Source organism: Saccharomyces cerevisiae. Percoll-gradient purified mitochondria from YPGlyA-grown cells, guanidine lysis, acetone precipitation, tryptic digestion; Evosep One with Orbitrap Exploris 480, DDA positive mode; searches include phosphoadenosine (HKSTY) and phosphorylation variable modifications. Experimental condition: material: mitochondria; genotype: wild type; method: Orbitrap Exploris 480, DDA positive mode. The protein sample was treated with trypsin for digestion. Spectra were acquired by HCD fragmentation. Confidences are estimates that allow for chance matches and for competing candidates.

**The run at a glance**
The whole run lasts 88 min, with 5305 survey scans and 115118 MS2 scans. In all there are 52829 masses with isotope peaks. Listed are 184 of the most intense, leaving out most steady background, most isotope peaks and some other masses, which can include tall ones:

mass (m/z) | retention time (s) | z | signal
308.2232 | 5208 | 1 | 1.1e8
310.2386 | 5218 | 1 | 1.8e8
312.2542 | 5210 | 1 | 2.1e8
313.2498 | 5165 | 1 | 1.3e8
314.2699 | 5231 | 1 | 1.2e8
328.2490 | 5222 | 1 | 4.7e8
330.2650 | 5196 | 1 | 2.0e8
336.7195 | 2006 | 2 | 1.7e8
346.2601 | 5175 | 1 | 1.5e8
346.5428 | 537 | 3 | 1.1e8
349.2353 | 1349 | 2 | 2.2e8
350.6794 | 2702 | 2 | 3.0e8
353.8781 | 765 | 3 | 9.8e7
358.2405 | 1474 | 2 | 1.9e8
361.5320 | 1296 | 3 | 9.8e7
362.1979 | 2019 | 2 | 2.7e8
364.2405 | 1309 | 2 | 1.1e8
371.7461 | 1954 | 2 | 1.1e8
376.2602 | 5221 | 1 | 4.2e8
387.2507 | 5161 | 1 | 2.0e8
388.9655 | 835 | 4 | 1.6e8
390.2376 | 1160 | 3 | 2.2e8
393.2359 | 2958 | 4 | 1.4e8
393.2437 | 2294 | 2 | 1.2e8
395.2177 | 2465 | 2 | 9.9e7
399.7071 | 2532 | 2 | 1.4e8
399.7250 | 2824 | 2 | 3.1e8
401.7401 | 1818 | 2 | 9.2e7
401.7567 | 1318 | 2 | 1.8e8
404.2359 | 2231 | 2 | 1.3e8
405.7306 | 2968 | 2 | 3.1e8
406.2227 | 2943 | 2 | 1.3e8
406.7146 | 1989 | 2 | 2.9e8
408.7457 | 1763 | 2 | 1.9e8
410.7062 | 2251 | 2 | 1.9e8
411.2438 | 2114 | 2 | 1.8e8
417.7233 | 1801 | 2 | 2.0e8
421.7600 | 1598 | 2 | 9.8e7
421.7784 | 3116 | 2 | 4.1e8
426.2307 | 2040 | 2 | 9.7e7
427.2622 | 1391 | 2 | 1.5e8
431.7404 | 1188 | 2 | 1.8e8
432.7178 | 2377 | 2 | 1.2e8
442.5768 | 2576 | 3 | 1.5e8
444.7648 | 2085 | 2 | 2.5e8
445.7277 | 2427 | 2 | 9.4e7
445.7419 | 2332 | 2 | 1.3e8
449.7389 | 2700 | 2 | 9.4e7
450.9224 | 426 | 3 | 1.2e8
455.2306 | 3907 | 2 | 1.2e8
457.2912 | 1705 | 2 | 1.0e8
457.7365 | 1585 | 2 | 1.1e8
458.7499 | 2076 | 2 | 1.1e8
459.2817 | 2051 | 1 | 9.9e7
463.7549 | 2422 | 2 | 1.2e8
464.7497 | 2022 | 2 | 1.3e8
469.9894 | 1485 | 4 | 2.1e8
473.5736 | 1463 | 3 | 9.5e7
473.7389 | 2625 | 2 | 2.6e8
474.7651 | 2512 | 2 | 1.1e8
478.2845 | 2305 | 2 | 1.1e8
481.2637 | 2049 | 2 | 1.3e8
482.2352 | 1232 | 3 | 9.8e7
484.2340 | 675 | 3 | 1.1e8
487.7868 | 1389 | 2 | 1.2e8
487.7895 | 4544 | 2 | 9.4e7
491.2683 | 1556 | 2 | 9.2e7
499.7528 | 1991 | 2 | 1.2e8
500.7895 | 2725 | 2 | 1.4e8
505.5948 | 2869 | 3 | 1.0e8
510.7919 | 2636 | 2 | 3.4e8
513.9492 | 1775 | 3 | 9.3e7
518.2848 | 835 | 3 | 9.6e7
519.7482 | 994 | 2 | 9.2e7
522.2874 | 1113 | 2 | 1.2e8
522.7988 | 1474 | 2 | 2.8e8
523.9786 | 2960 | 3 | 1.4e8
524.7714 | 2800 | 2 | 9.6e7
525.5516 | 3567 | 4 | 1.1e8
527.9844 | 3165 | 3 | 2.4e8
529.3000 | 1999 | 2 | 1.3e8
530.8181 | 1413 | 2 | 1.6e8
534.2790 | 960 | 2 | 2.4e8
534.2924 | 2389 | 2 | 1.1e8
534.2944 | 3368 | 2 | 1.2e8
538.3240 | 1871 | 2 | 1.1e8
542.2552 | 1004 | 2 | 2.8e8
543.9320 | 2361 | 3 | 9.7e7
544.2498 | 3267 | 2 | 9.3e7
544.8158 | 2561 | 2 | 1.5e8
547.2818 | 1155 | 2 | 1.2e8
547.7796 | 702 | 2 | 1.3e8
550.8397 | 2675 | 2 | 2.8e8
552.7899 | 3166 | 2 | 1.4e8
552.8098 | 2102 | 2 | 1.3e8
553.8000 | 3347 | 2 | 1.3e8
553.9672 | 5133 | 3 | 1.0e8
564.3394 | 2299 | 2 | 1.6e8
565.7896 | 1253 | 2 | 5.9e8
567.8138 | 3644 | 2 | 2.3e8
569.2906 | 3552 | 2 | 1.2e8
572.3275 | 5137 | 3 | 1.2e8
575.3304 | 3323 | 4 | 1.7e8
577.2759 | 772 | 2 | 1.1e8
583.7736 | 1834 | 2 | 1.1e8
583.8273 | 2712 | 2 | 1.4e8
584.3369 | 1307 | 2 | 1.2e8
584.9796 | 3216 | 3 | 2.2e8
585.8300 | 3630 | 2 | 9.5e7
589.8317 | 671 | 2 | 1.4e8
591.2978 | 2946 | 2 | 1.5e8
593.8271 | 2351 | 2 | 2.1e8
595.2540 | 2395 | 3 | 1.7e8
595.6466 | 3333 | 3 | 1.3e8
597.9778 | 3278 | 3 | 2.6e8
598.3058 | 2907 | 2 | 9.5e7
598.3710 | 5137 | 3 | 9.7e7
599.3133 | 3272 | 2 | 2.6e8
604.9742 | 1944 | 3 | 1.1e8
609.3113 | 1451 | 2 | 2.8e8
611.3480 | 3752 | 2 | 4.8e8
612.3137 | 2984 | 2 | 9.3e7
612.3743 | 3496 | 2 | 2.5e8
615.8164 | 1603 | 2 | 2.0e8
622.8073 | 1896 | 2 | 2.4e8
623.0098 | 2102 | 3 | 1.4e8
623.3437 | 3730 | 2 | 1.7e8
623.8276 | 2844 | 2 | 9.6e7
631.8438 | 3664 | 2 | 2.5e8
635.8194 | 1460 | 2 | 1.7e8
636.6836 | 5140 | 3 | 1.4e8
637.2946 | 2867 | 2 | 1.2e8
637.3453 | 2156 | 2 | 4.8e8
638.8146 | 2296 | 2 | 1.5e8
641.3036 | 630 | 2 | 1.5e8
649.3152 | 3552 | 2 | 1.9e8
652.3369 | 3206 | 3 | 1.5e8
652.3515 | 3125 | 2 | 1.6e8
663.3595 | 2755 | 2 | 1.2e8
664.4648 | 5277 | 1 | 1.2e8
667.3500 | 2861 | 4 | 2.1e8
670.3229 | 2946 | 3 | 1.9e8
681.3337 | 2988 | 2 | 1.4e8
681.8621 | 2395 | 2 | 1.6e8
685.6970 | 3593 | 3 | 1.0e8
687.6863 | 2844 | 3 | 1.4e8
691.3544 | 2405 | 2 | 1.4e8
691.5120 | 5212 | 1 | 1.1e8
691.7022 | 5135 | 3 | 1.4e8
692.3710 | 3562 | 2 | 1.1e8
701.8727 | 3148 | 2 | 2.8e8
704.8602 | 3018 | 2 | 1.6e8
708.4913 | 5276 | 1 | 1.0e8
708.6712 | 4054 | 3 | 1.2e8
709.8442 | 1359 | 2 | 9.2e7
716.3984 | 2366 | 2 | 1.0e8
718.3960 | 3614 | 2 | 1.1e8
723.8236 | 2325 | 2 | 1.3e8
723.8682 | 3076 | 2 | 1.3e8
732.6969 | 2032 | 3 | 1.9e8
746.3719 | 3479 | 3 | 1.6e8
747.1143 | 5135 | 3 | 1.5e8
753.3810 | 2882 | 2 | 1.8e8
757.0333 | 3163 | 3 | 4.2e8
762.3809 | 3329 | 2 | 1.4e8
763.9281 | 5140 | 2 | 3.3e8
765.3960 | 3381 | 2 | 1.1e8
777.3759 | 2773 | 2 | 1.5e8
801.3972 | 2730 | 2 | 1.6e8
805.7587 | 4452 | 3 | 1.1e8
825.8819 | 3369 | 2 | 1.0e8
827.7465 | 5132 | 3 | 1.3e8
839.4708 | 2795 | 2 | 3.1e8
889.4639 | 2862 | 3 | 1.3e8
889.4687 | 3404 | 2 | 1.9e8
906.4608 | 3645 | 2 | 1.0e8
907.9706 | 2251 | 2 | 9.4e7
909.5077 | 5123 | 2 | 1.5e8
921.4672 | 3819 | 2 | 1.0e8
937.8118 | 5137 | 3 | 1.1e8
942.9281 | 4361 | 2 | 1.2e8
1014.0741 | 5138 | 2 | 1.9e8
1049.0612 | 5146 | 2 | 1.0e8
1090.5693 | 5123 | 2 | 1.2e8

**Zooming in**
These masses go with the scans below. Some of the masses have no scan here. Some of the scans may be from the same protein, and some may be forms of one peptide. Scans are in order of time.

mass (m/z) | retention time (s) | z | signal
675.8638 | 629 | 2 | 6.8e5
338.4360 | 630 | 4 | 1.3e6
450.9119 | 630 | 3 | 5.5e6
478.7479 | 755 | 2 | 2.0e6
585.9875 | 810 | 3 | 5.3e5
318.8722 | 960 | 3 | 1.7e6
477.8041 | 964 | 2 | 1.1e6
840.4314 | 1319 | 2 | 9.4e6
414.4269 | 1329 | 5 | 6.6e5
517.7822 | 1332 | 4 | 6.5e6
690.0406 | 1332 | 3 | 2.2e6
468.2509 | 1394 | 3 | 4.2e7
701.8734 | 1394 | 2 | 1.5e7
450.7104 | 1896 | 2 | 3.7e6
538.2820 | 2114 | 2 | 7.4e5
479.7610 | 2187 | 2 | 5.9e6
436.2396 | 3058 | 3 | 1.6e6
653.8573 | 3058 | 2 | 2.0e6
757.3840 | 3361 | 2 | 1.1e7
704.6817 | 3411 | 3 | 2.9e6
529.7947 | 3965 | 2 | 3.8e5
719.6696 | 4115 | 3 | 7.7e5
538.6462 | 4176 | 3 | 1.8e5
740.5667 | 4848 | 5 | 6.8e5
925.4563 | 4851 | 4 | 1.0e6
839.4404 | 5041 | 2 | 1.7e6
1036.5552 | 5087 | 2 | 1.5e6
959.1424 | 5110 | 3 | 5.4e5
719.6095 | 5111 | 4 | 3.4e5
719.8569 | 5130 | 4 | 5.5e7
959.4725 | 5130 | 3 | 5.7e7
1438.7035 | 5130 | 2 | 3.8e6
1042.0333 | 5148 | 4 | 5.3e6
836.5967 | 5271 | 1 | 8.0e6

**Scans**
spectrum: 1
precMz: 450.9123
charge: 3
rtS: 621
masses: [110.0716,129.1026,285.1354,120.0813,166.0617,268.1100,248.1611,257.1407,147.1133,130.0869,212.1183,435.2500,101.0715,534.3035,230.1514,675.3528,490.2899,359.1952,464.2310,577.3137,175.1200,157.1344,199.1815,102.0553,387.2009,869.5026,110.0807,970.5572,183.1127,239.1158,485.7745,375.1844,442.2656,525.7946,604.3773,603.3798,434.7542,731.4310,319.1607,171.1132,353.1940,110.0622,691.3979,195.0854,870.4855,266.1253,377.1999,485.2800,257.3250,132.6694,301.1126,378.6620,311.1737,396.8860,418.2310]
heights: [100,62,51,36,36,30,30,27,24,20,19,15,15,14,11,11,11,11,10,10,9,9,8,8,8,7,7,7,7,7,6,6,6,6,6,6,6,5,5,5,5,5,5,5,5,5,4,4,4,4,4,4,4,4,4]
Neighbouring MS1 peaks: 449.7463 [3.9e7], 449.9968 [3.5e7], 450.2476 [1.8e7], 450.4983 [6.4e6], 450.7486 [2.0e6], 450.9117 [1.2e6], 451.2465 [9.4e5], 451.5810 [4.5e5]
Identified fragments:
- Imm-H, 110.0716
- y1-H2O, 129.1026
- b2, 285.1354
- Imm-F, 120.0813
- y2, 248.1611
- a2, 257.1407
- y1, 147.1133
- y1-NH3, 130.0869
- Imm-Q, 101.0715
- y2-H2O, 230.1514
- y4, 490.2899
- y3-H2O, 359.1952
- int. PTHQI, 577.3137
- Imm-E, 102.0553
- int. TH, 239.1158
- y5, 603.3798
- y7(2+), 434.7542
- y6, 731.4310
- int. HQ, 266.1253
- y3, 377.1999
- y8(2+), 485.2800
Candidate: FHPTHQIIETK 99%
Source protein: Small ribosomal subunit protein bS1m (MRP51, Q02950)

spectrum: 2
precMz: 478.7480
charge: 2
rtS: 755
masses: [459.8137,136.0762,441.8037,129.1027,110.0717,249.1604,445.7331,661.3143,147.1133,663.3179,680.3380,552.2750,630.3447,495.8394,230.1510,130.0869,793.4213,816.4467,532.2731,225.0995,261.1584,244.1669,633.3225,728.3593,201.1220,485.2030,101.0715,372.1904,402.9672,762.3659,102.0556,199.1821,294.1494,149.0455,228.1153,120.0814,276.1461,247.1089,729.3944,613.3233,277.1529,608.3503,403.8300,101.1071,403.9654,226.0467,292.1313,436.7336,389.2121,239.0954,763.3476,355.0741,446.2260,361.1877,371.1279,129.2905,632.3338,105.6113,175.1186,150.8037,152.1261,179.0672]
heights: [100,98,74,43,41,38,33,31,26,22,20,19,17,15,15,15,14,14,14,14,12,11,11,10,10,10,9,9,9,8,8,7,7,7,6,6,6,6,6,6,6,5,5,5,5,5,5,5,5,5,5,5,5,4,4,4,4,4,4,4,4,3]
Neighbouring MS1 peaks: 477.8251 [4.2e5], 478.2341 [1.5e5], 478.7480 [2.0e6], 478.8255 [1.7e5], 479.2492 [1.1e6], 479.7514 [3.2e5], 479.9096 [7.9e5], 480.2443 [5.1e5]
Identified fragments:
- Imm-Y, 136.0762
- y1-H2O, 129.1027
- a2, 249.1604
- y1, 147.1133
- y5-NH3, 663.3179
- y5, 680.3380
- y4, 552.2750
- y1-NH3, 130.0869
- y6, 793.4213
- y2, 261.1584
- Imm-Q, 101.0715
- y3-NH3, 372.1904
- b2, 277.1529
- Imm-K, 101.1071
- y3, 389.2121
Candidate: YLQYQNK 99%
Source protein: Superoxide dismutase [Mn], mitochondrial (SOD2, P00447)

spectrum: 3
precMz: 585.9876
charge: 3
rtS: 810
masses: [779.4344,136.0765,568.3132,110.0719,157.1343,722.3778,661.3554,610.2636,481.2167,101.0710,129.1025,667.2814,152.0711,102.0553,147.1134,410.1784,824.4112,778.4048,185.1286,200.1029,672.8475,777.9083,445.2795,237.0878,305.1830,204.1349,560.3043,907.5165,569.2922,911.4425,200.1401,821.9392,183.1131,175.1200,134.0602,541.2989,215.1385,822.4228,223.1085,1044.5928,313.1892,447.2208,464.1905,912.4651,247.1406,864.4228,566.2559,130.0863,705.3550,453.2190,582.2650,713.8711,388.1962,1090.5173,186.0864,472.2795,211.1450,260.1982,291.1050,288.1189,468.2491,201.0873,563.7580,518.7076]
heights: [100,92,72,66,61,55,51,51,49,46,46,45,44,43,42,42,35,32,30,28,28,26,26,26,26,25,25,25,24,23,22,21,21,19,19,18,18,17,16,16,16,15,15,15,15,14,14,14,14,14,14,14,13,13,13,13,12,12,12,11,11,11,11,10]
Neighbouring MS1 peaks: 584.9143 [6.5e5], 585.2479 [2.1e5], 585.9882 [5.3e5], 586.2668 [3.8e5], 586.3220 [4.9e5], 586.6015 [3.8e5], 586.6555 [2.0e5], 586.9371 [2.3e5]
Identified fragments:
- y7, 779.4344
- Imm-Y, 136.0765
- Imm-H, 110.0719
- a2, 157.1343
- y13(2+), 722.3778
- Imm-Q, 101.0710
- y1-H2O, 129.1025
- y1, 147.1134
- y14-NH3(2+)+i, 778.4048
- b2, 185.1286
- y12(2+), 672.8475
- y14-NH3(2+), 777.9083
- y3, 305.1830
- y2, 204.1349
- y8, 907.5165
- y5, 569.2922
- y15(2+), 821.9392
- y9, 1044.5928
- b3, 313.1892
- y1-NH3, 130.0863
- y13-NH3(2+), 713.8711
- y4, 468.2491
Candidate: IAQVAN[Deamidated]NHKPLTYTGK 50%; else IAQVANN[Deamidated]HKPLTYTGK 45%
Too few site-determining ions to place the modification firmly.
Source protein: Small ribosomal subunit protein bS1m (MRP51, Q02950)

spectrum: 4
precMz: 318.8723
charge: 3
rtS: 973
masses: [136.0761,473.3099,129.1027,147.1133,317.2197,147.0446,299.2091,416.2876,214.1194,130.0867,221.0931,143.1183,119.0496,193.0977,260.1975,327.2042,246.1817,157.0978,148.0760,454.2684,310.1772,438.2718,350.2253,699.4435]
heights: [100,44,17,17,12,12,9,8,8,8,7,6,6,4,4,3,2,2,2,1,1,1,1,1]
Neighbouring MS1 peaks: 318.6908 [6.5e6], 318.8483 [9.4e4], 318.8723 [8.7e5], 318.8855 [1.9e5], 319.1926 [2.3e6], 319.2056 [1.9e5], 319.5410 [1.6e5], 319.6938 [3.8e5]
Identified fragments:
- a2, 129.1027
- y1, 147.1133
- y1-NH3, 130.0867
- y2, 246.1817
- b2, 157.0978
- y6(2+), 350.2253
- y6, 699.4435
Candidate: GVVPIKDVK 99%
Source protein: Small ribosomal subunit protein bS16m (MRPS16, Q02608)

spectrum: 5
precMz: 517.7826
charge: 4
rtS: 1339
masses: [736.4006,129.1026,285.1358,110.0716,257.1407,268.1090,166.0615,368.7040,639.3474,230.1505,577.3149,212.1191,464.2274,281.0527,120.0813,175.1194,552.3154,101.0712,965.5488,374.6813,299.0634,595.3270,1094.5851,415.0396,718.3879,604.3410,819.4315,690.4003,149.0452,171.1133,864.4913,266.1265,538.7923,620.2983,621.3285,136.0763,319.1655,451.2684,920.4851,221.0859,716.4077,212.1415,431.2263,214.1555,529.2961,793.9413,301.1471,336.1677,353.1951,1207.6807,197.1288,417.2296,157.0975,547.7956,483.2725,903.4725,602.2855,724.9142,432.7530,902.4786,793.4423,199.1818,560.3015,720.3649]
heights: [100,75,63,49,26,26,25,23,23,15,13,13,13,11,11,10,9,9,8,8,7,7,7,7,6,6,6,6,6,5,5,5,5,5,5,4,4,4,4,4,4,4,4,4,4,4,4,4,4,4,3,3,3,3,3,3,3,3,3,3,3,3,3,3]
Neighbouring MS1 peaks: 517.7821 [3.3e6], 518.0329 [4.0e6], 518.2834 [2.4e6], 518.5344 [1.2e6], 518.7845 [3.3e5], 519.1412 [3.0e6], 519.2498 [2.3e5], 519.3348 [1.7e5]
Compared with scan 1, the neutral mass is about 717.39 Da heavier. The peaks in common include scan 1's b2. Shifted by that mass, divided by the ion's charge: that scan's y1 to 864.4913 (y7 here), y2 to 965.5488 (y8 here), y3 to 1094.5851 (y9 here), y4 to 1207.6807 (y10 here), y7(2+) to 793.4423 (y13(2+) here).
Identified fragments:
- y6, 736.4006
- b2, 285.1358
- Imm-H, 110.0716
- a2, 257.1407
- y6(2+), 368.7040
- y5, 639.3474
- int. TK, 230.1505
- int. PTHQI, 577.3149
- int. PTHQ, 464.2274
- Imm-F, 120.0813
- y1, 175.1194
- y4, 552.3154
- Imm-Q, 101.0712
- y8, 965.5488
- b6(2+), 374.6813
- y15(3+), 595.3270
- y9, 1094.5851
- y6-H2O, 718.3879
- y10(2+), 604.3410
- int. PTHQII, 690.4003
- y7, 864.4913
- int. HQ, 266.1265
- y9-H2O(2+), 538.7923
- b5, 620.2983
- y5-H2O, 621.3285
- Imm-Y, 136.0763
- y3, 451.2684
- y12-NH3(2+), 716.4077
- int. TK-H2O, 212.1415
- b7(2+), 431.2263
- y13(3+), 529.2961
- y13(2+)+i, 793.9413
- int. HPT, 336.1677
- y10, 1207.6807
- y9(2+), 547.7956
- y8(2+), 483.2725
- b5-H2O, 602.2855
- y12(2+), 724.9142
- y7(2+), 432.7530
- y13(2+), 793.4423
Candidate: FHPTHQIIETKPSTLYR 99%
Source protein: Small ribosomal subunit protein bS1m (MRP51, Q02950)

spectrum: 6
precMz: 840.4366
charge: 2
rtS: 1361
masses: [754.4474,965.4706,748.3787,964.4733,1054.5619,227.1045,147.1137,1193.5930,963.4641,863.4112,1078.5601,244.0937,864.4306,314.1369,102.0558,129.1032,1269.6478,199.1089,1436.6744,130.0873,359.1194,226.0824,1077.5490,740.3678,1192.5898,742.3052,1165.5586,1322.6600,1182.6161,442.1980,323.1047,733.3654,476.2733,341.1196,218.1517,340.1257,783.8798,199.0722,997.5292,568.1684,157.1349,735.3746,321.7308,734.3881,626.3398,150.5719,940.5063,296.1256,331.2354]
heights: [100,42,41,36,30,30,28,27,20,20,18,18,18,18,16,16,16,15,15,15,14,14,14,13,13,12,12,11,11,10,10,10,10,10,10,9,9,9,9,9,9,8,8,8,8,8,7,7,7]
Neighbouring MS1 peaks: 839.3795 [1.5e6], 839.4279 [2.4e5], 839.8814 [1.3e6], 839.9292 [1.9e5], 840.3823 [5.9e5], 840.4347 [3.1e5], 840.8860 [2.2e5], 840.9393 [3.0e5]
Identified fragments:
- y8, 754.4474
- y16(2+), 748.3787
- y12, 1054.5619
- y1, 147.1137
- int. GGE, 244.0937
- int. PES, 314.1369
- Imm-E, 102.0558
- y1-H2O, 129.1032
- y14, 1269.6478
- y1-NH3, 130.0873
- int. GGE-H2O, 226.0824
- b8, 740.3678
- y13, 1182.6161
- int. PESQ, 442.1980
- y2, 218.1517
- y17(2+), 783.8798
- y11, 997.5292
- a2, 157.1349
- y10, 940.5063
- int. PES-H2O, 296.1256
- y3, 331.2354
Candidate: LAPESQGGGEPPTGALAK 99%
Source protein: Superoxide dismutase [Mn], mitochondrial (SOD2, P00447)

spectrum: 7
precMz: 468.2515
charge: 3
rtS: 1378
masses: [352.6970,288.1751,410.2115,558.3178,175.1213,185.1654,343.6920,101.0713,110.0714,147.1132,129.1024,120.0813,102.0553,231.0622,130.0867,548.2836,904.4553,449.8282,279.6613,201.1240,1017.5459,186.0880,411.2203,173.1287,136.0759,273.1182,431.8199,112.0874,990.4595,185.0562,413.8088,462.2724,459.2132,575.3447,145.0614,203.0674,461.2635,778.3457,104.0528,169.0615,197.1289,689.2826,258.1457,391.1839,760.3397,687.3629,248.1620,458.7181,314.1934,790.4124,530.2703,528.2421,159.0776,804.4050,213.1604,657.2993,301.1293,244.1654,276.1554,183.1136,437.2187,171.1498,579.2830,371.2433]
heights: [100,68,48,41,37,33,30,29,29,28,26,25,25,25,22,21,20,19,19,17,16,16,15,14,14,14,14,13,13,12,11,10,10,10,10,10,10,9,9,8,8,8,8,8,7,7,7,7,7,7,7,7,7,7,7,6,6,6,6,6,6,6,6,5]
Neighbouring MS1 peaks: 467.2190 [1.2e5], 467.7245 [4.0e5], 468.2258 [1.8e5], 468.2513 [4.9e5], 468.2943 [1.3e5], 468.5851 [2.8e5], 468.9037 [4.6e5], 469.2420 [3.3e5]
Identified fragments:
- Imm-Q, 101.0713
- Imm-H, 110.0714
- y1, 147.1132
- y1-H2O, 129.1024
- Imm-E, 102.0553
- y1-NH3, 130.0867
- y4, 548.2836
- y7, 904.4553
- b2, 201.1240
- y8, 1017.5459
- a2, 173.1287
- Imm-Y, 136.0759
- int. SGQ, 273.1182
- b3, 258.1457
- y2, 248.1620
- y6, 790.4124
- y4-H2O, 530.2703
- b2-H2O, 183.1136
Candidate: ISGQINELHYTK 99%
Source protein: Superoxide dismutase [Mn], mitochondrial (SOD2, P00447)

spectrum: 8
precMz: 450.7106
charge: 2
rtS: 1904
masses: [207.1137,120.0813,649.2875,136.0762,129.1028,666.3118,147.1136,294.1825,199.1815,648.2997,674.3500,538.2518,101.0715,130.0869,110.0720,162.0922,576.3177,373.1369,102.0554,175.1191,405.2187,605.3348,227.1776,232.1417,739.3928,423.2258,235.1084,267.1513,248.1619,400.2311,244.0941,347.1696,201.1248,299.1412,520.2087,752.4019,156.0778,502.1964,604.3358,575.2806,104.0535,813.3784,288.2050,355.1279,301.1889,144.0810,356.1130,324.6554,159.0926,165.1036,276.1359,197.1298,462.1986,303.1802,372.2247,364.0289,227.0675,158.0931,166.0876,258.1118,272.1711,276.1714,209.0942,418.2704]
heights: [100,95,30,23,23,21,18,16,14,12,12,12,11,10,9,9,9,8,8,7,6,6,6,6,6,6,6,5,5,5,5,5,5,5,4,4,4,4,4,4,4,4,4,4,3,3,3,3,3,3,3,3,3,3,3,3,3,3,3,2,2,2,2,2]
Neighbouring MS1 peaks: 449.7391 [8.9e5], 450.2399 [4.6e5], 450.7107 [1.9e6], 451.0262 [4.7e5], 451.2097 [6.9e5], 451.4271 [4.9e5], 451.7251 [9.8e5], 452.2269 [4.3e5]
Identified fragments:
- a2, 207.1137
- Imm-F, 120.0813
- y5-NH3, 649.2875
- y1-H2O, 129.1028
- y5, 666.3118
- y1, 147.1136
- y2, 294.1825
- y5-H2O, 648.2997
- y4, 538.2518
- Imm-Q, 101.0715
- y1-NH3, 130.0869
- int. QDE, 373.1369
- Imm-E, 102.0554
- y3-H2O, 405.2187
- y3, 423.2258
- b2, 235.1084
- int. QD, 244.0941
- int. FQDE, 520.2087
- y6, 813.3784
- int. QDE-H2O, 355.1279
- y5-H2O(2+), 324.6554
- int. FQ, 276.1359
- y2-H2O, 276.1714
Candidate: SFQDEFK 99%
Source protein: Small ribosomal subunit protein bS1m (MRP51, Q02950)

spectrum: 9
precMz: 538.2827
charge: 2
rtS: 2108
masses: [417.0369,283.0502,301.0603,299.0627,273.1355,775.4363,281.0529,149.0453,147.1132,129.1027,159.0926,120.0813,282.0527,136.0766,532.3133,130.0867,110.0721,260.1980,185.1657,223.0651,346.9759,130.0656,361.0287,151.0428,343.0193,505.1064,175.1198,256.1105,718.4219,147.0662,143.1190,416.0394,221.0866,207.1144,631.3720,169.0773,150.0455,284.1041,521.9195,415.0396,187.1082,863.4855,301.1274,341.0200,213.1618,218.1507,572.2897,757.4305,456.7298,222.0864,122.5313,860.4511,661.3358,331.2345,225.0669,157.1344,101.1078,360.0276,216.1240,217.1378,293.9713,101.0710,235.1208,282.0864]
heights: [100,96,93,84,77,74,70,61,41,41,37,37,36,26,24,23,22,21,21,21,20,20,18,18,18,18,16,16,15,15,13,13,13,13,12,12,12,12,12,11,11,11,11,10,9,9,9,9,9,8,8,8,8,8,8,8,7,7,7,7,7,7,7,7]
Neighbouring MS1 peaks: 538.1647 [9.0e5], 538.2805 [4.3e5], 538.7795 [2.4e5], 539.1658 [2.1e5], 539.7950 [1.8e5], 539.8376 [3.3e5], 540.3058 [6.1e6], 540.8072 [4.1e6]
Identified fragments:
- a2, 273.1355
- y8, 775.4363
- y1, 147.1132
- y1-H2O, 129.1027
- Imm-W, 159.0926
- y5, 532.3133
- y1-NH3, 130.0867
- y7, 718.4219
- y6, 631.3720
- b2-NH3, 284.1041
- b2, 301.1274
- y2, 218.1507
- y8-H2O, 757.4305
- y3, 331.2345
- Imm-K, 101.1078
Candidate: NWGSVSNLAK 99%
Source protein: Folic acid synthesis protein FOL1 (FOL1, P53848)

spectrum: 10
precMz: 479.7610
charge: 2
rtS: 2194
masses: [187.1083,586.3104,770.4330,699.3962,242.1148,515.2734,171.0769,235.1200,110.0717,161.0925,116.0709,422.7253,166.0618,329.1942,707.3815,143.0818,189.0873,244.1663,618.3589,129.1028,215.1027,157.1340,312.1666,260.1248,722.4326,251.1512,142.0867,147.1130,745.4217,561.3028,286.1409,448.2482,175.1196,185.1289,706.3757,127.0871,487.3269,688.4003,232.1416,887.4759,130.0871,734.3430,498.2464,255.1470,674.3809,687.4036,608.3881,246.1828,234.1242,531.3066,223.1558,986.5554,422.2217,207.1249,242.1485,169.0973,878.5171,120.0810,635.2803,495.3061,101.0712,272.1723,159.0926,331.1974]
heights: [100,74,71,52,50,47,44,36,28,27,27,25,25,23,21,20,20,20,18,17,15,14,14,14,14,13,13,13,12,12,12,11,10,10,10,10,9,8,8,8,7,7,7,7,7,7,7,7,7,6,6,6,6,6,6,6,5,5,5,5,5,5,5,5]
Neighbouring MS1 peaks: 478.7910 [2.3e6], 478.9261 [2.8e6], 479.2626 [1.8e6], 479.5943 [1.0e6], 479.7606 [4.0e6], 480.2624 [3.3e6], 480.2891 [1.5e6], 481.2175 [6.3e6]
Identified fragments:
- y5, 586.3104
- y7, 770.4330
- y6, 699.3962
- b3-H2O, 242.1148
- y4, 515.2734
- b2-H2O, 171.0769
- a2, 161.0925
- y3, 329.1942
- b2, 189.0873
- int. AL-CO, 157.1340
- y3-NH3, 312.1666
- b3, 260.1248
- y1, 175.1196
- int. AL, 185.1289
- y4-NH3, 498.2464
- y2-NH3, 255.1470
- y2, 272.1723
- Imm-W, 159.0926
Candidate: STALAWGPR 99%
Source protein: 4-hydroxybenzoate polyprenyltransferase, mitochondrial (COQ2, P32378)

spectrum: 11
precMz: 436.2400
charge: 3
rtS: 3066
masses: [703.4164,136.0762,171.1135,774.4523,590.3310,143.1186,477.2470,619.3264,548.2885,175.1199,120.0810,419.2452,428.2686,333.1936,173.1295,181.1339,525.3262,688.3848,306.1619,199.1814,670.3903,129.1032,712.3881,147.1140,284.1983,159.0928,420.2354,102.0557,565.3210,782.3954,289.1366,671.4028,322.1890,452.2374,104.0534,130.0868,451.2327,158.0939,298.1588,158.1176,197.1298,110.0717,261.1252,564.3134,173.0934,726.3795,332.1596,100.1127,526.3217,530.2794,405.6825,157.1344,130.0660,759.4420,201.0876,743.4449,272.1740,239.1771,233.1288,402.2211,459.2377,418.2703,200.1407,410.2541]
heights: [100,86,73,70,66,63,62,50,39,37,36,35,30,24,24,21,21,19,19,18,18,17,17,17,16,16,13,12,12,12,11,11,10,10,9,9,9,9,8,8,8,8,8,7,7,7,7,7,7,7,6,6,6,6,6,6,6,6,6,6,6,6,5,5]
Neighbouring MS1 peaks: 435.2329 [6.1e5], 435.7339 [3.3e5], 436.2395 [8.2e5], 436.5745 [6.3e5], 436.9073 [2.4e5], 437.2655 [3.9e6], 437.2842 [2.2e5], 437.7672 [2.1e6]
Identified fragments:
- Imm-Y, 136.0762
- y5, 619.3264
- y4, 548.2885
- y1, 175.1199
- y3, 419.2452
- b3, 428.2686
- b4, 525.3262
- b5, 688.3848
- y2, 306.1619
- Imm-W, 159.0928
- Imm-E, 102.0557
- y6, 782.3954
- y2-NH3, 289.1366
- Imm-M, 104.0534
- b2(2+), 158.0939
- b2-NH3, 298.1588
- int. PYA, 332.1596
- y4-H2O, 530.2794
- y3-NH3, 402.2211
- b3-H2O, 410.2541
Candidate: KWIPYAELMR 99%
Source protein: 4-hydroxybenzoate polyprenyltransferase, mitochondrial (COQ2, P32378)

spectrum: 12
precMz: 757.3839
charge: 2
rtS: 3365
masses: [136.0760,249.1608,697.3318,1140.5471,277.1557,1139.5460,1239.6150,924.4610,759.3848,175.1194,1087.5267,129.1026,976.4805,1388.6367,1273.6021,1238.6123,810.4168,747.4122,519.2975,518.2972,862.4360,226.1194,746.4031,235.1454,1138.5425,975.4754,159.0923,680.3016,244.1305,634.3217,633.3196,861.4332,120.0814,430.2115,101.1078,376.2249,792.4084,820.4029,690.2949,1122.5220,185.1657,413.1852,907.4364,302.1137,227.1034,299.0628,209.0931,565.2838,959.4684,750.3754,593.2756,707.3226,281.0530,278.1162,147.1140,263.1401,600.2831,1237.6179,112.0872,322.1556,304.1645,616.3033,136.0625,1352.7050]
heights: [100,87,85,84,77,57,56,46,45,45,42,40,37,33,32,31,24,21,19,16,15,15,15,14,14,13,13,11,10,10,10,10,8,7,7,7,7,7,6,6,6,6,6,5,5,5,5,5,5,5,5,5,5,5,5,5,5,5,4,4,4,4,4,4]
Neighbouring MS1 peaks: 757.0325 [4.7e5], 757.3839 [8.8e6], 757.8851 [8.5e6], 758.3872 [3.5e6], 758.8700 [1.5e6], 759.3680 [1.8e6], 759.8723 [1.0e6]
Identified fragments:
- Imm-Y, 136.0760
- a2, 249.1608
- b2, 277.1557
- y1, 175.1194
- y4, 518.2972
- y6, 746.4031
- y9, 1138.5425
- y8, 975.4754
- y5, 633.3196
- y7, 861.4332
- b3, 376.2249
- y10, 1237.6179
- Imm-R-NH3, 112.0872
- y2, 304.1645
- y5-NH3, 616.3033
Candidate: YLVYNDLDTLER 99%
Source protein: Small ribosomal subunit protein bS1m (MRP51, Q02950)

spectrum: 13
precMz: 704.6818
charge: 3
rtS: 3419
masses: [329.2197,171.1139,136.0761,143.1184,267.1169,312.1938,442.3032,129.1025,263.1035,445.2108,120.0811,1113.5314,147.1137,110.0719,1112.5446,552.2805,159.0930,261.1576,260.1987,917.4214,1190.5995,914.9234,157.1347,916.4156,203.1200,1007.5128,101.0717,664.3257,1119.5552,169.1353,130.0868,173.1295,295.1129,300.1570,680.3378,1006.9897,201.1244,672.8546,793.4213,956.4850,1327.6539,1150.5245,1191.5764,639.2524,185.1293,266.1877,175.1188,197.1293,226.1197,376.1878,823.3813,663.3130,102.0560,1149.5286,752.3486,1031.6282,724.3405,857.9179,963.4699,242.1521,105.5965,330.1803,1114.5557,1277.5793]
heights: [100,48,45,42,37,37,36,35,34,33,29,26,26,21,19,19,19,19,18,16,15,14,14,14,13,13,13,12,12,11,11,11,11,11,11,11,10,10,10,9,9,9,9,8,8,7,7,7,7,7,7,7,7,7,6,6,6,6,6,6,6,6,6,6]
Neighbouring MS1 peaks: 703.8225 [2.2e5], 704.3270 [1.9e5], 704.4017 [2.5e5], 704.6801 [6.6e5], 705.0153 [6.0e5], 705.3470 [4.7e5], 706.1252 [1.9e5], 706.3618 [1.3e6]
Against scan 2, the neutral mass is about 1155.54 Da heavier. Recurring here: scan 2's y1, y2, y4, y5 and y6.
Identified fragments:
- b2, 171.1139
- Imm-Y, 136.0761
- a2, 143.1184
- y1-H2O, 129.1025
- y1, 147.1137
- Imm-H, 110.0719
- y4, 552.2805
- Imm-W, 159.0930
- y2, 261.1576
- y9, 1190.5995
- y14(2+), 914.9234
- Imm-Q, 101.0717
- y10(2+), 664.3257
- y8, 1119.5552
- y1-NH3, 130.0868
- int. AID, 300.1570
- y5, 680.3378
- y16(2+), 1006.9897
- y6, 793.4213
- y7, 956.4850
- y10, 1327.6539
- b3-H2O, 266.1877
- y5-NH3, 663.3130
- Imm-E, 102.0560
Candidate: VAIDAWEHAYYLQYQNK 99%
Source protein: Superoxide dismutase [Mn], mitochondrial (SOD2, P00447)

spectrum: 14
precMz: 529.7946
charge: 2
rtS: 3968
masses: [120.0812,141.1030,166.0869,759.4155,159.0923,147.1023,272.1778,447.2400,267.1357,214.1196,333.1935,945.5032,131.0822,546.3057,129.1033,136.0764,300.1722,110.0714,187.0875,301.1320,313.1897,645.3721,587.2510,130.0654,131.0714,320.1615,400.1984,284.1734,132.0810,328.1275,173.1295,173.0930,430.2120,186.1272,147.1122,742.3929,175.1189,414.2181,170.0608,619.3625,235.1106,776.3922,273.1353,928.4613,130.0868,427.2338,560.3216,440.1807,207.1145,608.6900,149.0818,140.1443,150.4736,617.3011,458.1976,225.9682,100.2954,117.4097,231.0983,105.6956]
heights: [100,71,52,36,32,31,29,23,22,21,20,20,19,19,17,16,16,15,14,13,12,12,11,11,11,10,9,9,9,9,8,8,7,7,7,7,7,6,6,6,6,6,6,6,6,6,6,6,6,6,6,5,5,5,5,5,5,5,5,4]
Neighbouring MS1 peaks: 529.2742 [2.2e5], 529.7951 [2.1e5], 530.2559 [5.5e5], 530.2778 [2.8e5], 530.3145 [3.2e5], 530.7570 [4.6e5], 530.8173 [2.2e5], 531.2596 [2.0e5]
Identified fragments:
- y6, 759.4155
- Imm-W, 159.0923
- a2, 272.1778
- y3, 447.2400
- y2, 333.1935
- y7, 945.5032
- y4, 546.3057
- y1-H2O, 129.1033
- b2, 300.1722
- int. NVV, 313.1897
- y5, 645.3721
- int. WNV, 400.1984
- y3-NH3, 430.2120
- y1, 147.1122
- y6-NH3, 742.3929
- b3, 414.2181
- y7-NH3, 928.4613
- y1-NH3, 130.0868
- int. NVVN, 427.2338
Candidate: IWNVVNWK 99%
Source protein: Superoxide dismutase [Mn], mitochondrial (SOD2, P00447)

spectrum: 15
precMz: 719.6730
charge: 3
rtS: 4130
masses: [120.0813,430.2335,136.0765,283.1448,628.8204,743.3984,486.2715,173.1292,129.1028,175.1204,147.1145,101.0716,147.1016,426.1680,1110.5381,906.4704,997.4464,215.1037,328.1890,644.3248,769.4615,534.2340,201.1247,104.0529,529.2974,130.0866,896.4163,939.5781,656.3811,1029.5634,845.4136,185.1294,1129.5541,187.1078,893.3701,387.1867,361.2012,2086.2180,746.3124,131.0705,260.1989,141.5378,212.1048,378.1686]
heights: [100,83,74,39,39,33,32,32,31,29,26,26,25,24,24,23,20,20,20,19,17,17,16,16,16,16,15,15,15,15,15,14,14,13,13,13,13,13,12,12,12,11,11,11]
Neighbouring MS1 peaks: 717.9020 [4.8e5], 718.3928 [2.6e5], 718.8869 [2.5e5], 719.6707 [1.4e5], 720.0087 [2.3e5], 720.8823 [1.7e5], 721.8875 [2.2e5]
Identified fragments:
- Imm-F, 120.0813
- y4, 430.2335
- Imm-Y, 136.0765
- y7, 743.3984
- y1-H2O, 129.1028
- y1, 147.1145
- a1, 101.0716
- y8, 906.4704
- int. VD, 215.1037
- y6, 644.3248
- b4, 534.2340
- Imm-M, 104.0529
- y5, 529.2974
- y1-NH3, 130.0866
- int. VD-CO, 187.1078
- b7, 893.3701
- b6, 746.3124
- int. YVD, 378.1686
Candidate: QNYQPDFINMYVDVPGEK 99%
Source protein: Mitochondrial import inner membrane translocase subunit TIM21 (TIM21, P53220)
Probably co-isolated: SIADLGLIGLPNAGK [z=2] - b2 201.1247, b4 387.1867, y5 486.2715, y7 656.3811, y8 769.4615

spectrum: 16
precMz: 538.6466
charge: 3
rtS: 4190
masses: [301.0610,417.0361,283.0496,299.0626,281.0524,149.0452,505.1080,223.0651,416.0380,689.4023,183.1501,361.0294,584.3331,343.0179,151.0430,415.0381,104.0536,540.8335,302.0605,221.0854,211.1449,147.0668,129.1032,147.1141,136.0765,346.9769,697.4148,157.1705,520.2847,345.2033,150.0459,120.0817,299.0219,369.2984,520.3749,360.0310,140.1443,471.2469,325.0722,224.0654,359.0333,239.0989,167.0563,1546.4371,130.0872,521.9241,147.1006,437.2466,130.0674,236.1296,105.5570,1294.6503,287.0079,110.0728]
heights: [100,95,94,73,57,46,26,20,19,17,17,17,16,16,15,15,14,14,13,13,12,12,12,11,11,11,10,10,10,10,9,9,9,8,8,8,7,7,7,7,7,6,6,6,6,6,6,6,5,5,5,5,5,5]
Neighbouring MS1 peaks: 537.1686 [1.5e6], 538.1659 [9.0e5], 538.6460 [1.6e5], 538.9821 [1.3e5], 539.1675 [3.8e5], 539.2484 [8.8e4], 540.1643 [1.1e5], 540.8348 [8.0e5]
Identified fragments:
- y7, 689.4023
- b4, 584.3331
- y1-H2O, 129.1032
- y1, 147.1141
- b5, 697.4148
- y7(2+), 345.2033
- Imm-F, 120.0817
- b3, 471.2469
- y1-NH3, 130.0872
- b3(2+), 236.1296
Candidate: RWQILIDPGLGFAK 90%
Source protein: Folic acid synthesis protein FOL1 (FOL1, P53848)

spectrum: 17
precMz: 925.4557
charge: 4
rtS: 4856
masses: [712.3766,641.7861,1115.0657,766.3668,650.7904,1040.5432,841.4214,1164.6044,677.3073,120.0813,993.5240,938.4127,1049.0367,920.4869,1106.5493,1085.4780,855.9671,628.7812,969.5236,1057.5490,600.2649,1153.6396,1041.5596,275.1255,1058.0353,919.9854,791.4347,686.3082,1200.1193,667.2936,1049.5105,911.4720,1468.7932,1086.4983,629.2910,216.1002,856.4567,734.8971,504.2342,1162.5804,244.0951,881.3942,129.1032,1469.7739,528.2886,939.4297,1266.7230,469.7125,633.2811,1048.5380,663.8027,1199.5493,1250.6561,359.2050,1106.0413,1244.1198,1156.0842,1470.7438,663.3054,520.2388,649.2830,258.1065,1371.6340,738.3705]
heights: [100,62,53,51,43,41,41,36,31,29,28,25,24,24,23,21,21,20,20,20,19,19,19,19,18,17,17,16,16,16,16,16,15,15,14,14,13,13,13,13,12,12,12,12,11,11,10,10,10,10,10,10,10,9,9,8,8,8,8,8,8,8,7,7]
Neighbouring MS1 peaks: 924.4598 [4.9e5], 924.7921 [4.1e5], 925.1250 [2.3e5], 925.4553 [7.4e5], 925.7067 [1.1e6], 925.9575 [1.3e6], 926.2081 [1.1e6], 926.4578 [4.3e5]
Identified fragments:
- y7, 712.3766
- b11-H2O(2+), 641.7861
- y20(2+), 1115.0657
- b6, 766.3668
- b11(2+), 650.7904
- y10, 1040.5432
- y8, 841.4214
- y21(2+), 1164.6044
- b12-H2O(2+), 677.3073
- Imm-F, 120.0813
- y18(2+), 993.5240
- b8, 938.4127
- y19-NH3(2+), 1049.0367
- y17(2+)+i, 920.4869
- y20-NH3(2+), 1106.5493
- b9, 1085.4780
- y16(2+), 855.9671
- y9, 969.5236
- y19(2+), 1057.5490
- b10(2+), 600.2649
- y11, 1153.6396
- b2, 275.1255
- y17(2+), 919.9854
- y15(2+), 791.4347
- b12(2+), 686.3082
- y22(2+), 1200.1193
- b5, 667.2936
- y17-NH3(2+), 911.4720
- y14, 1468.7932
- int. NT, 216.1002
- y14(2+), 734.8971
- b4, 504.2342
- int. DQ, 244.0951
- b7, 881.3942
- y5, 528.2886
- y12, 1266.7230
- b8(2+), 469.7125
- y19-H2O(2+), 1048.5380
- y23(2+), 1250.6561
- y20-H2O(2+), 1106.0413
- y21-NH3(2+), 1156.0842
- b5-H2O, 649.2830
- b12, 1371.6340
- a6, 738.3705
Candidate: HHQTYVN[Deamidated]GFNTAVDQFQELSDLLAKEPSPANAR 98%
Source protein: Superoxide dismutase [Mn], mitochondrial (SOD2, P00447)

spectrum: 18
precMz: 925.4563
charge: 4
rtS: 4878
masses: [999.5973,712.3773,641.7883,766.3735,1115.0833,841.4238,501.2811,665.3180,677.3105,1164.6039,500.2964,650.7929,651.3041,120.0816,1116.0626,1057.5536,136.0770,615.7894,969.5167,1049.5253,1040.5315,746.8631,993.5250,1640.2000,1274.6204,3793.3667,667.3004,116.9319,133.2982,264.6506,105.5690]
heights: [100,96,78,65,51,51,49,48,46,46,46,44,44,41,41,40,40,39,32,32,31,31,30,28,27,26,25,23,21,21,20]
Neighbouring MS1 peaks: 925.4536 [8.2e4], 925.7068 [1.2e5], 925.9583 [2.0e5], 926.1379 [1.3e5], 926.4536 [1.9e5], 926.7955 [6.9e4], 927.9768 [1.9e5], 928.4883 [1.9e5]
The same precursor as scan 17 and at about the same time. Recurring here: that scan's b6, b11(2+), y7, y8, y9, y18(2+), y19(2+) and y21(2+).
Identified fragments:
- y7, 712.3773
- b11-H2O(2+), 641.7883
- b6, 766.3735
- y8, 841.4238
- b12-H2O(2+), 677.3105
- y21(2+), 1164.6039
- b11(2+), 650.7929
- Imm-F, 120.0816
- y19(2+), 1057.5536
- Imm-Y, 136.0770
- y9, 969.5167
- y18(2+), 993.5250
- b5, 667.3004
- y5(2+), 264.6506
Candidate: HHQTYVN[Deamidated]GFNTAVDQFQELSDLLAKEPSPANAR 75%; else HHQTYVNGFN[Deamidated]TAVDQFQELSDLLAKEPSPANAR 15%
Source protein: Superoxide dismutase [Mn], mitochondrial (SOD2, P00447)

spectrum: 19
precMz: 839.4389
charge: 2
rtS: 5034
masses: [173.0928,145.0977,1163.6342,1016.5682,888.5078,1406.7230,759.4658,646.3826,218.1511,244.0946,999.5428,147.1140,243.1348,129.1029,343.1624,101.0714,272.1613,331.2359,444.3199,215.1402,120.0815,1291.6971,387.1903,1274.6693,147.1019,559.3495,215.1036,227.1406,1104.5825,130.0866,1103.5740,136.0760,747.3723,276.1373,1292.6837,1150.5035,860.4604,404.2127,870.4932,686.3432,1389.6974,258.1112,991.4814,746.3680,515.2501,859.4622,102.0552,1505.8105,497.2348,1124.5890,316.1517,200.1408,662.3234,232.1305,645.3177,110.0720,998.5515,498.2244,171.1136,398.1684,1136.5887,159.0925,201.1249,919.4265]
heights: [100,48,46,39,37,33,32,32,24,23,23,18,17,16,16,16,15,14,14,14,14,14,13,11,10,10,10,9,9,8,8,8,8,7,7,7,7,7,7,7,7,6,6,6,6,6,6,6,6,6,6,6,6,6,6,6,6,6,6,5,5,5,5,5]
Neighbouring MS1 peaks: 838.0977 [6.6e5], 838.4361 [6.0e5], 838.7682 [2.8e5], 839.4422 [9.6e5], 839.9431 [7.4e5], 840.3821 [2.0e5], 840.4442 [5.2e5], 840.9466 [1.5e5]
Identified fragments:
- b2, 173.0928
- a2, 145.0977
- y10, 1163.6342
- y9, 1016.5682
- y8, 888.5078
- y12, 1406.7230
- y7, 759.4658
- y6, 646.3826
- y2, 218.1511
- int. DQ, 244.0946
- y9-NH3, 999.5428
- y1, 147.1140
- int. EL, 243.1348
- y1-H2O, 129.1029
- int. VDQ, 343.1624
- Imm-Q, 101.0714
- b3, 272.1613
- y3, 331.2359
- y4, 444.3199
- int. EL-CO, 215.1402
- Imm-F, 120.0815
- y11, 1291.6971
- b4, 387.1903
- y11-NH3, 1274.6693
- y5, 559.3495
- int. VD, 215.1036
- y1-NH3, 130.0866
- int. QF, 276.1373
- y8-H2O, 870.4932
- y12-NH3, 1389.6974
- int. QE, 258.1112
- b5, 515.2501
- Imm-E, 102.0552
- y13, 1505.8105
- b5-H2O, 497.2348
- int. LSD, 316.1517
- y2-H2O, 200.1408
- b6, 662.3234
- y9-H2O, 998.5515
- b5-NH3, 498.2244
- int. AV, 171.1136
- y2-NH3, 201.1249
- b8, 919.4265
Candidate: TAVDQFQELSDLLAK 99%
Source protein: Superoxide dismutase [Mn], mitochondrial (SOD2, P00447)

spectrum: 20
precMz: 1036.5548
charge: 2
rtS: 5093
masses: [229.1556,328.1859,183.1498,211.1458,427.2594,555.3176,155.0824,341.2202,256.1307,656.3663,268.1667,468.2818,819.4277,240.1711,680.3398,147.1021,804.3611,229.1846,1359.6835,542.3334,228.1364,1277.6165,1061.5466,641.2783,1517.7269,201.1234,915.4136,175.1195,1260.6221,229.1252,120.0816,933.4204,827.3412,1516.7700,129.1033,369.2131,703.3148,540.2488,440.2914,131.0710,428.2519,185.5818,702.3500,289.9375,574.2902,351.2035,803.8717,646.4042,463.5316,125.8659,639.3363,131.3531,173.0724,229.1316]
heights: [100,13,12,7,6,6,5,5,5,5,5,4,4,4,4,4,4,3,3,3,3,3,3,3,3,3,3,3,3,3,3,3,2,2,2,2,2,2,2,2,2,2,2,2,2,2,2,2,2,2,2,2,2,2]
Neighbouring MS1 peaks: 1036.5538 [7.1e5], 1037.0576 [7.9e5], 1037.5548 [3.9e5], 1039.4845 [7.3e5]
Identified fragments:
- y2, 229.1556
- b3, 328.1859
- y2-H2O, 211.1458
- b4, 427.2594
- b5, 555.3176
- int. GP, 155.0824
- int. TGP, 256.1307
- b6, 656.3663
- int. GPL, 268.1667
- b7, 819.4277
- int. VQ, 228.1364
- b11, 1277.6165
- b9, 1061.5466
- b14-NH3, 1517.7269
- a2, 201.1234
- int. TGPL, 369.2131
- int. VVQT, 428.2519
- b6-NH3, 639.3363
Candidate: LDVVQTYNQDTVTGPLVPL 90%
Source protein: Superoxide dismutase [Mn], mitochondrial (SOD2, P00447)

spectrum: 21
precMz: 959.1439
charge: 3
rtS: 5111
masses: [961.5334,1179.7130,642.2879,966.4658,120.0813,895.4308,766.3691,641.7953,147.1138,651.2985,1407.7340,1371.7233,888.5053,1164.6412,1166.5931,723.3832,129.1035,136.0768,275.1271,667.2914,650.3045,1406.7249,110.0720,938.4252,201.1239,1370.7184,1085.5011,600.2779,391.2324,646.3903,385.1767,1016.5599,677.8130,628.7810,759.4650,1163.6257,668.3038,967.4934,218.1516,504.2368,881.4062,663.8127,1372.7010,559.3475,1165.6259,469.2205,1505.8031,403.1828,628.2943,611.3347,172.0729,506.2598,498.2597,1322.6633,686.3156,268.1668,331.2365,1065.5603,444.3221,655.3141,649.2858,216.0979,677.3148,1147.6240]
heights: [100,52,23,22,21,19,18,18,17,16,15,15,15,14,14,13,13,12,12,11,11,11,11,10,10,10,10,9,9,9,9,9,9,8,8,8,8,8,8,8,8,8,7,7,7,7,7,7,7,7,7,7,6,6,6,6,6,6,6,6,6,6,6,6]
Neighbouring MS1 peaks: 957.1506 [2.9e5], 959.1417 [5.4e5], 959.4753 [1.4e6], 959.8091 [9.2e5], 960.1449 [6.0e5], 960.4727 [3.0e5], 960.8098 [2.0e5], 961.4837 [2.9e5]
Relative to scan 19, this peptide measures about 1197.55 Da heavier. The peaks in common include scan 19's y5, y6, y7, y8, y9, y10, y12 and y13.
Identified fragments:
- Imm-F, 120.0813
- b6, 766.3691
- b11-NH3(2+), 641.7953
- y1, 147.1138
- y12+i, 1407.7340
- y8, 888.5053
- y1-H2O, 129.1035
- Imm-Y, 136.0768
- b2, 275.1271
- b5, 667.2914
- b11(2+), 650.3045
- y12, 1406.7249
- Imm-H, 110.0720
- y2-NH3, 201.1239
- y6, 646.3903
- b3-H2O, 385.1767
- y9, 1016.5599
- b12-NH3(2+)+i, 677.8130
- y7, 759.4650
- y10, 1163.6257
- y2, 218.1516
- b4, 504.2368
- y5, 559.3475
- b8(2+), 469.2205
- y13, 1505.8031
- b3, 403.1828
- y3, 331.2365
- y4, 444.3221
- b5-H2O, 649.2858
- b12-NH3(2+), 677.3148
Candidate: HHQTYVNGFNTAVDQFQELSDLLAK 99%
Source protein: Superoxide dismutase [Mn], mitochondrial (SOD2, P00447)

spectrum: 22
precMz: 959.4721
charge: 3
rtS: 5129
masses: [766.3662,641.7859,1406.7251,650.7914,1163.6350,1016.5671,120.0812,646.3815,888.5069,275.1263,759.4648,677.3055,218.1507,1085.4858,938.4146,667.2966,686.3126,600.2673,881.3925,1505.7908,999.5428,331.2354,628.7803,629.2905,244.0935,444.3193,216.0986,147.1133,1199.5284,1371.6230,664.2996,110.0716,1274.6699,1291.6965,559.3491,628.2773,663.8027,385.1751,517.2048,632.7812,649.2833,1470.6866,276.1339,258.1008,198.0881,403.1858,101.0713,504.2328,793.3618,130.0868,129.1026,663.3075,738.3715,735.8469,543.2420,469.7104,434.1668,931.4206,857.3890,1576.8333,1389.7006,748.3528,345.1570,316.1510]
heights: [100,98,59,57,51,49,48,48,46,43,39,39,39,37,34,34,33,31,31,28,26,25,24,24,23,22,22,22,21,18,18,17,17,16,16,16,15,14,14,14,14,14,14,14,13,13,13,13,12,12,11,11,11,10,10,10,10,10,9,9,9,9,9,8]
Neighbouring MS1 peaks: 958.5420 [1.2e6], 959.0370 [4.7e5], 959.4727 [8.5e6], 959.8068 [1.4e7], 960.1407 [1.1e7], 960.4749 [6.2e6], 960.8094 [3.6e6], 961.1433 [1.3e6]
Compared with scan 21, this peptide measures about 0.98 Da heavier. The peaks in common include that scan's y5, y6, y7, y8, y9, y10, y12 and y13. Shifted by that mass, divided by the ion's charge: scan 21's b8(2+) to 469.7104, b11(2+) to 650.7914.
Identified fragments:
- b6, 766.3662
- b11-H2O(2+), 641.7859
- y12, 1406.7251
- b11(2+), 650.7914
- y10, 1163.6350
- y9, 1016.5671
- Imm-F, 120.0812
- y6, 646.3815
- y8, 888.5069
- b2, 275.1263
- y7, 759.4648
- b12-H2O(2+), 677.3055
- y2, 218.1507
- b9, 1085.4858
- b8, 938.4146
- b5, 667.2966
- b12(2+), 686.3126
- b10(2+), 600.2673
- b7, 881.3925
- y13, 1505.7908
- y9-NH3, 999.5428
- y3, 331.2354
- int. DQ, 244.0935
- y4, 444.3193
- int. NT, 216.0986
- y1, 147.1133
- b10, 1199.5284
- b12, 1371.6230
- Imm-H, 110.0716
- y11-NH3, 1274.6699
- y11, 1291.6965
- y5, 559.3491
- b3-H2O, 385.1751
- b5-H2O, 649.2833
- b13, 1470.6866
- int. QF, 276.1339
- int. NT-H2O, 198.0881
- b3, 403.1858
- Imm-Q, 101.0713
- b4, 504.2328
- b14(2+), 793.3618
- y1-NH3, 130.0868
- y1-H2O, 129.1026
- a6, 738.3715
- b13(2+), 735.8469
- b9(2+), 543.2420
- b8(2+), 469.7104
- int. N[Deamidated]GFN, 434.1668
- b15(2+), 857.3890
- y14, 1576.8333
- y12-NH3, 1389.7006
- b6-H2O, 748.3528
- int. LSD, 316.1510
Candidate: HHQTYVN[Deamidated]GFNTAVDQFQELSDLLAK 99%
Source protein: Superoxide dismutase [Mn], mitochondrial (SOD2, P00447)

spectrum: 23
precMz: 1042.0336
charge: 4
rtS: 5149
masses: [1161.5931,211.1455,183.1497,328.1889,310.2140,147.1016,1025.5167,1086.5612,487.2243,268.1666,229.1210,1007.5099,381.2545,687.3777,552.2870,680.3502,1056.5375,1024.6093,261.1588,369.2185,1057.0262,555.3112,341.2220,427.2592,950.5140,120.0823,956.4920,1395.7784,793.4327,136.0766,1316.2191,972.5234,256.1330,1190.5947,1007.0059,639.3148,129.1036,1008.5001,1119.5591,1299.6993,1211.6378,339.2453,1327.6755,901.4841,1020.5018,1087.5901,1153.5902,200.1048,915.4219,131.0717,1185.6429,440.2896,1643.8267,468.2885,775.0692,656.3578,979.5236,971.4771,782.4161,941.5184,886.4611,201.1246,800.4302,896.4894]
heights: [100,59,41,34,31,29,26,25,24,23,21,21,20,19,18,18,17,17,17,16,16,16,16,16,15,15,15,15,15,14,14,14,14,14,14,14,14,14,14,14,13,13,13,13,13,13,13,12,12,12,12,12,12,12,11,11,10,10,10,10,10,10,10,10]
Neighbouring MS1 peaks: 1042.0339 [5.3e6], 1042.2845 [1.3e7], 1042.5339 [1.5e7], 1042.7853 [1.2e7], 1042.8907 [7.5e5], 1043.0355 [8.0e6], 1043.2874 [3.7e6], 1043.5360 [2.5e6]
Relative to scan 13, the neutral mass is about 2053.08 Da heavier. Shared peaks include that scan's y2, y4, y5, y6, y7, y8 and y9.
Identified fragments:
- y19(2+), 1161.5931
- b3, 328.1889
- int. PLV, 310.2140
- int. GPL, 268.1666
- b2, 229.1210
- int. PLVA, 381.2545
- y4, 552.2870
- y5, 680.3502
- y2, 261.1588
- int. TGPL, 369.2185
- b4, 427.2592
- y7, 956.4920
- y6, 793.4327
- Imm-Y, 136.0766
- int. TGP, 256.1330
- y9, 1190.5947
- y1-H2O, 129.1036
- y8, 1119.5591
- y15(2+), 971.4771
- a2, 201.1246
Candidate: LDVVQTYNQDTVTGPLVPLVAIDAWEHAYYLQYQNK 90%
Source protein: Superoxide dismutase [Mn], mitochondrial (SOD2, P00447)

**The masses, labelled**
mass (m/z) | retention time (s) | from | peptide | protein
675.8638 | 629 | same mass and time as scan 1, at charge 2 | FHPTHQIIETK | MRP51
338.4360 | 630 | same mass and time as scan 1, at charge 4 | FHPTHQIIETK | MRP51
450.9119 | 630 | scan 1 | FHPTHQIIETK | MRP51
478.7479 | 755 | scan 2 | YLQYQNK | SOD2
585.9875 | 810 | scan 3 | IAQVAN[Deamidated]NHKPLTYTGK (site uncertain) | MRP51
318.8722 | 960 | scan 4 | GVVPIKDVK | MRPS16
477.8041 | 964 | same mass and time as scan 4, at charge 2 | GVVPIKDVK | MRPS16
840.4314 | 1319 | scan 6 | LAPESQGGGEPPTGALAK | SOD2
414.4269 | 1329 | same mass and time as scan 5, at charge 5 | FHPTHQIIETKPSTLYR | MRP51
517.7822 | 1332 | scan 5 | FHPTHQIIETKPSTLYR | MRP51
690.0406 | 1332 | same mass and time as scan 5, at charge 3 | FHPTHQIIETKPSTLYR | MRP51
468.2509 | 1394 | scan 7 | ISGQINELHYTK | SOD2
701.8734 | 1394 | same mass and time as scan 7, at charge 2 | ISGQINELHYTK | SOD2
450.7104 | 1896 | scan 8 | SFQDEFK | MRP51
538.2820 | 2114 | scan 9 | NWGSVSNLAK | FOL1
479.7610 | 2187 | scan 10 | STALAWGPR | COQ2
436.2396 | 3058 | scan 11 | KWIPYAELMR | COQ2
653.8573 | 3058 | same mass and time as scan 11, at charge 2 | KWIPYAELMR | COQ2
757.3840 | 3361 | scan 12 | YLVYNDLDTLER | MRP51
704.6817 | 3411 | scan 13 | VAIDAWEHAYYLQYQNK | SOD2
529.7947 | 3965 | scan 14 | IWNVVNWK | SOD2
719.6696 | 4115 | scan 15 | QNYQPDFINMYVDVPGEK | TIM21
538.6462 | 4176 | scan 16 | RWQILIDPGLGFAK | FOL1
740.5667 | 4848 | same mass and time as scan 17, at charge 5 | HHQTYVN[Deamidated]GFNTAVDQFQELSDLLAKEPSPANAR | SOD2
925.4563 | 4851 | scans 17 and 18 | HHQTYVN[Deamidated]GFNTAVDQFQELSDLLAKEPSPANAR | SOD2
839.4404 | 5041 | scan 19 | TAVDQFQELSDLLAK | SOD2
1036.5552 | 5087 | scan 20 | LDVVQTYNQDTVTGPLVPL | SOD2
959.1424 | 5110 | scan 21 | HHQTYVNGFNTAVDQFQELSDLLAK | SOD2
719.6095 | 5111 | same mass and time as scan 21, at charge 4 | HHQTYVNGFNTAVDQFQELSDLLAK | SOD2
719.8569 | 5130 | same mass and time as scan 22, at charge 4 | HHQTYVN[Deamidated]GFNTAVDQFQELSDLLAK | SOD2
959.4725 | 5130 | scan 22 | HHQTYVN[Deamidated]GFNTAVDQFQELSDLLAK | SOD2
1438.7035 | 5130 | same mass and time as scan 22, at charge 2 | HHQTYVN[Deamidated]GFNTAVDQFQELSDLLAK | SOD2
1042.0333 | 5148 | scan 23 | LDVVQTYNQDTVTGPLVPLVAIDAWEHAYYLQYQNK | SOD2
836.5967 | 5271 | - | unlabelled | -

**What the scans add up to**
- Scans 1, 3, 5, 8 and 12: 5 peptides of Small ribosomal subunit protein bS1m (MRP51, Q02950). These scans cover residues 12-27, 29-45, 62-73 and 152-158 of its 344 residues.
- Scans 2, 6, 7, 13, 14, 17, 18, 19, 20, 21, 22 and 23: 10 peptides of Superoxide dismutase [Mn], mitochondrial (SOD2, P00447). These scans cover residues 44-88, 114-131, 172-207 and 215-222 of its 233 residues.
- Scans 9 and 16: 2 peptides of Folic acid synthesis protein FOL1 (FOL1, P53848). These scans cover residues 89-98 and 709-722 of its 824 residues.
- Scans 10 and 11: 2 peptides of 4-hydroxybenzoate polyprenyltransferase, mitochondrial (COQ2, P32378). These scans cover residues 79-88 and 277-285 of its 372 residues.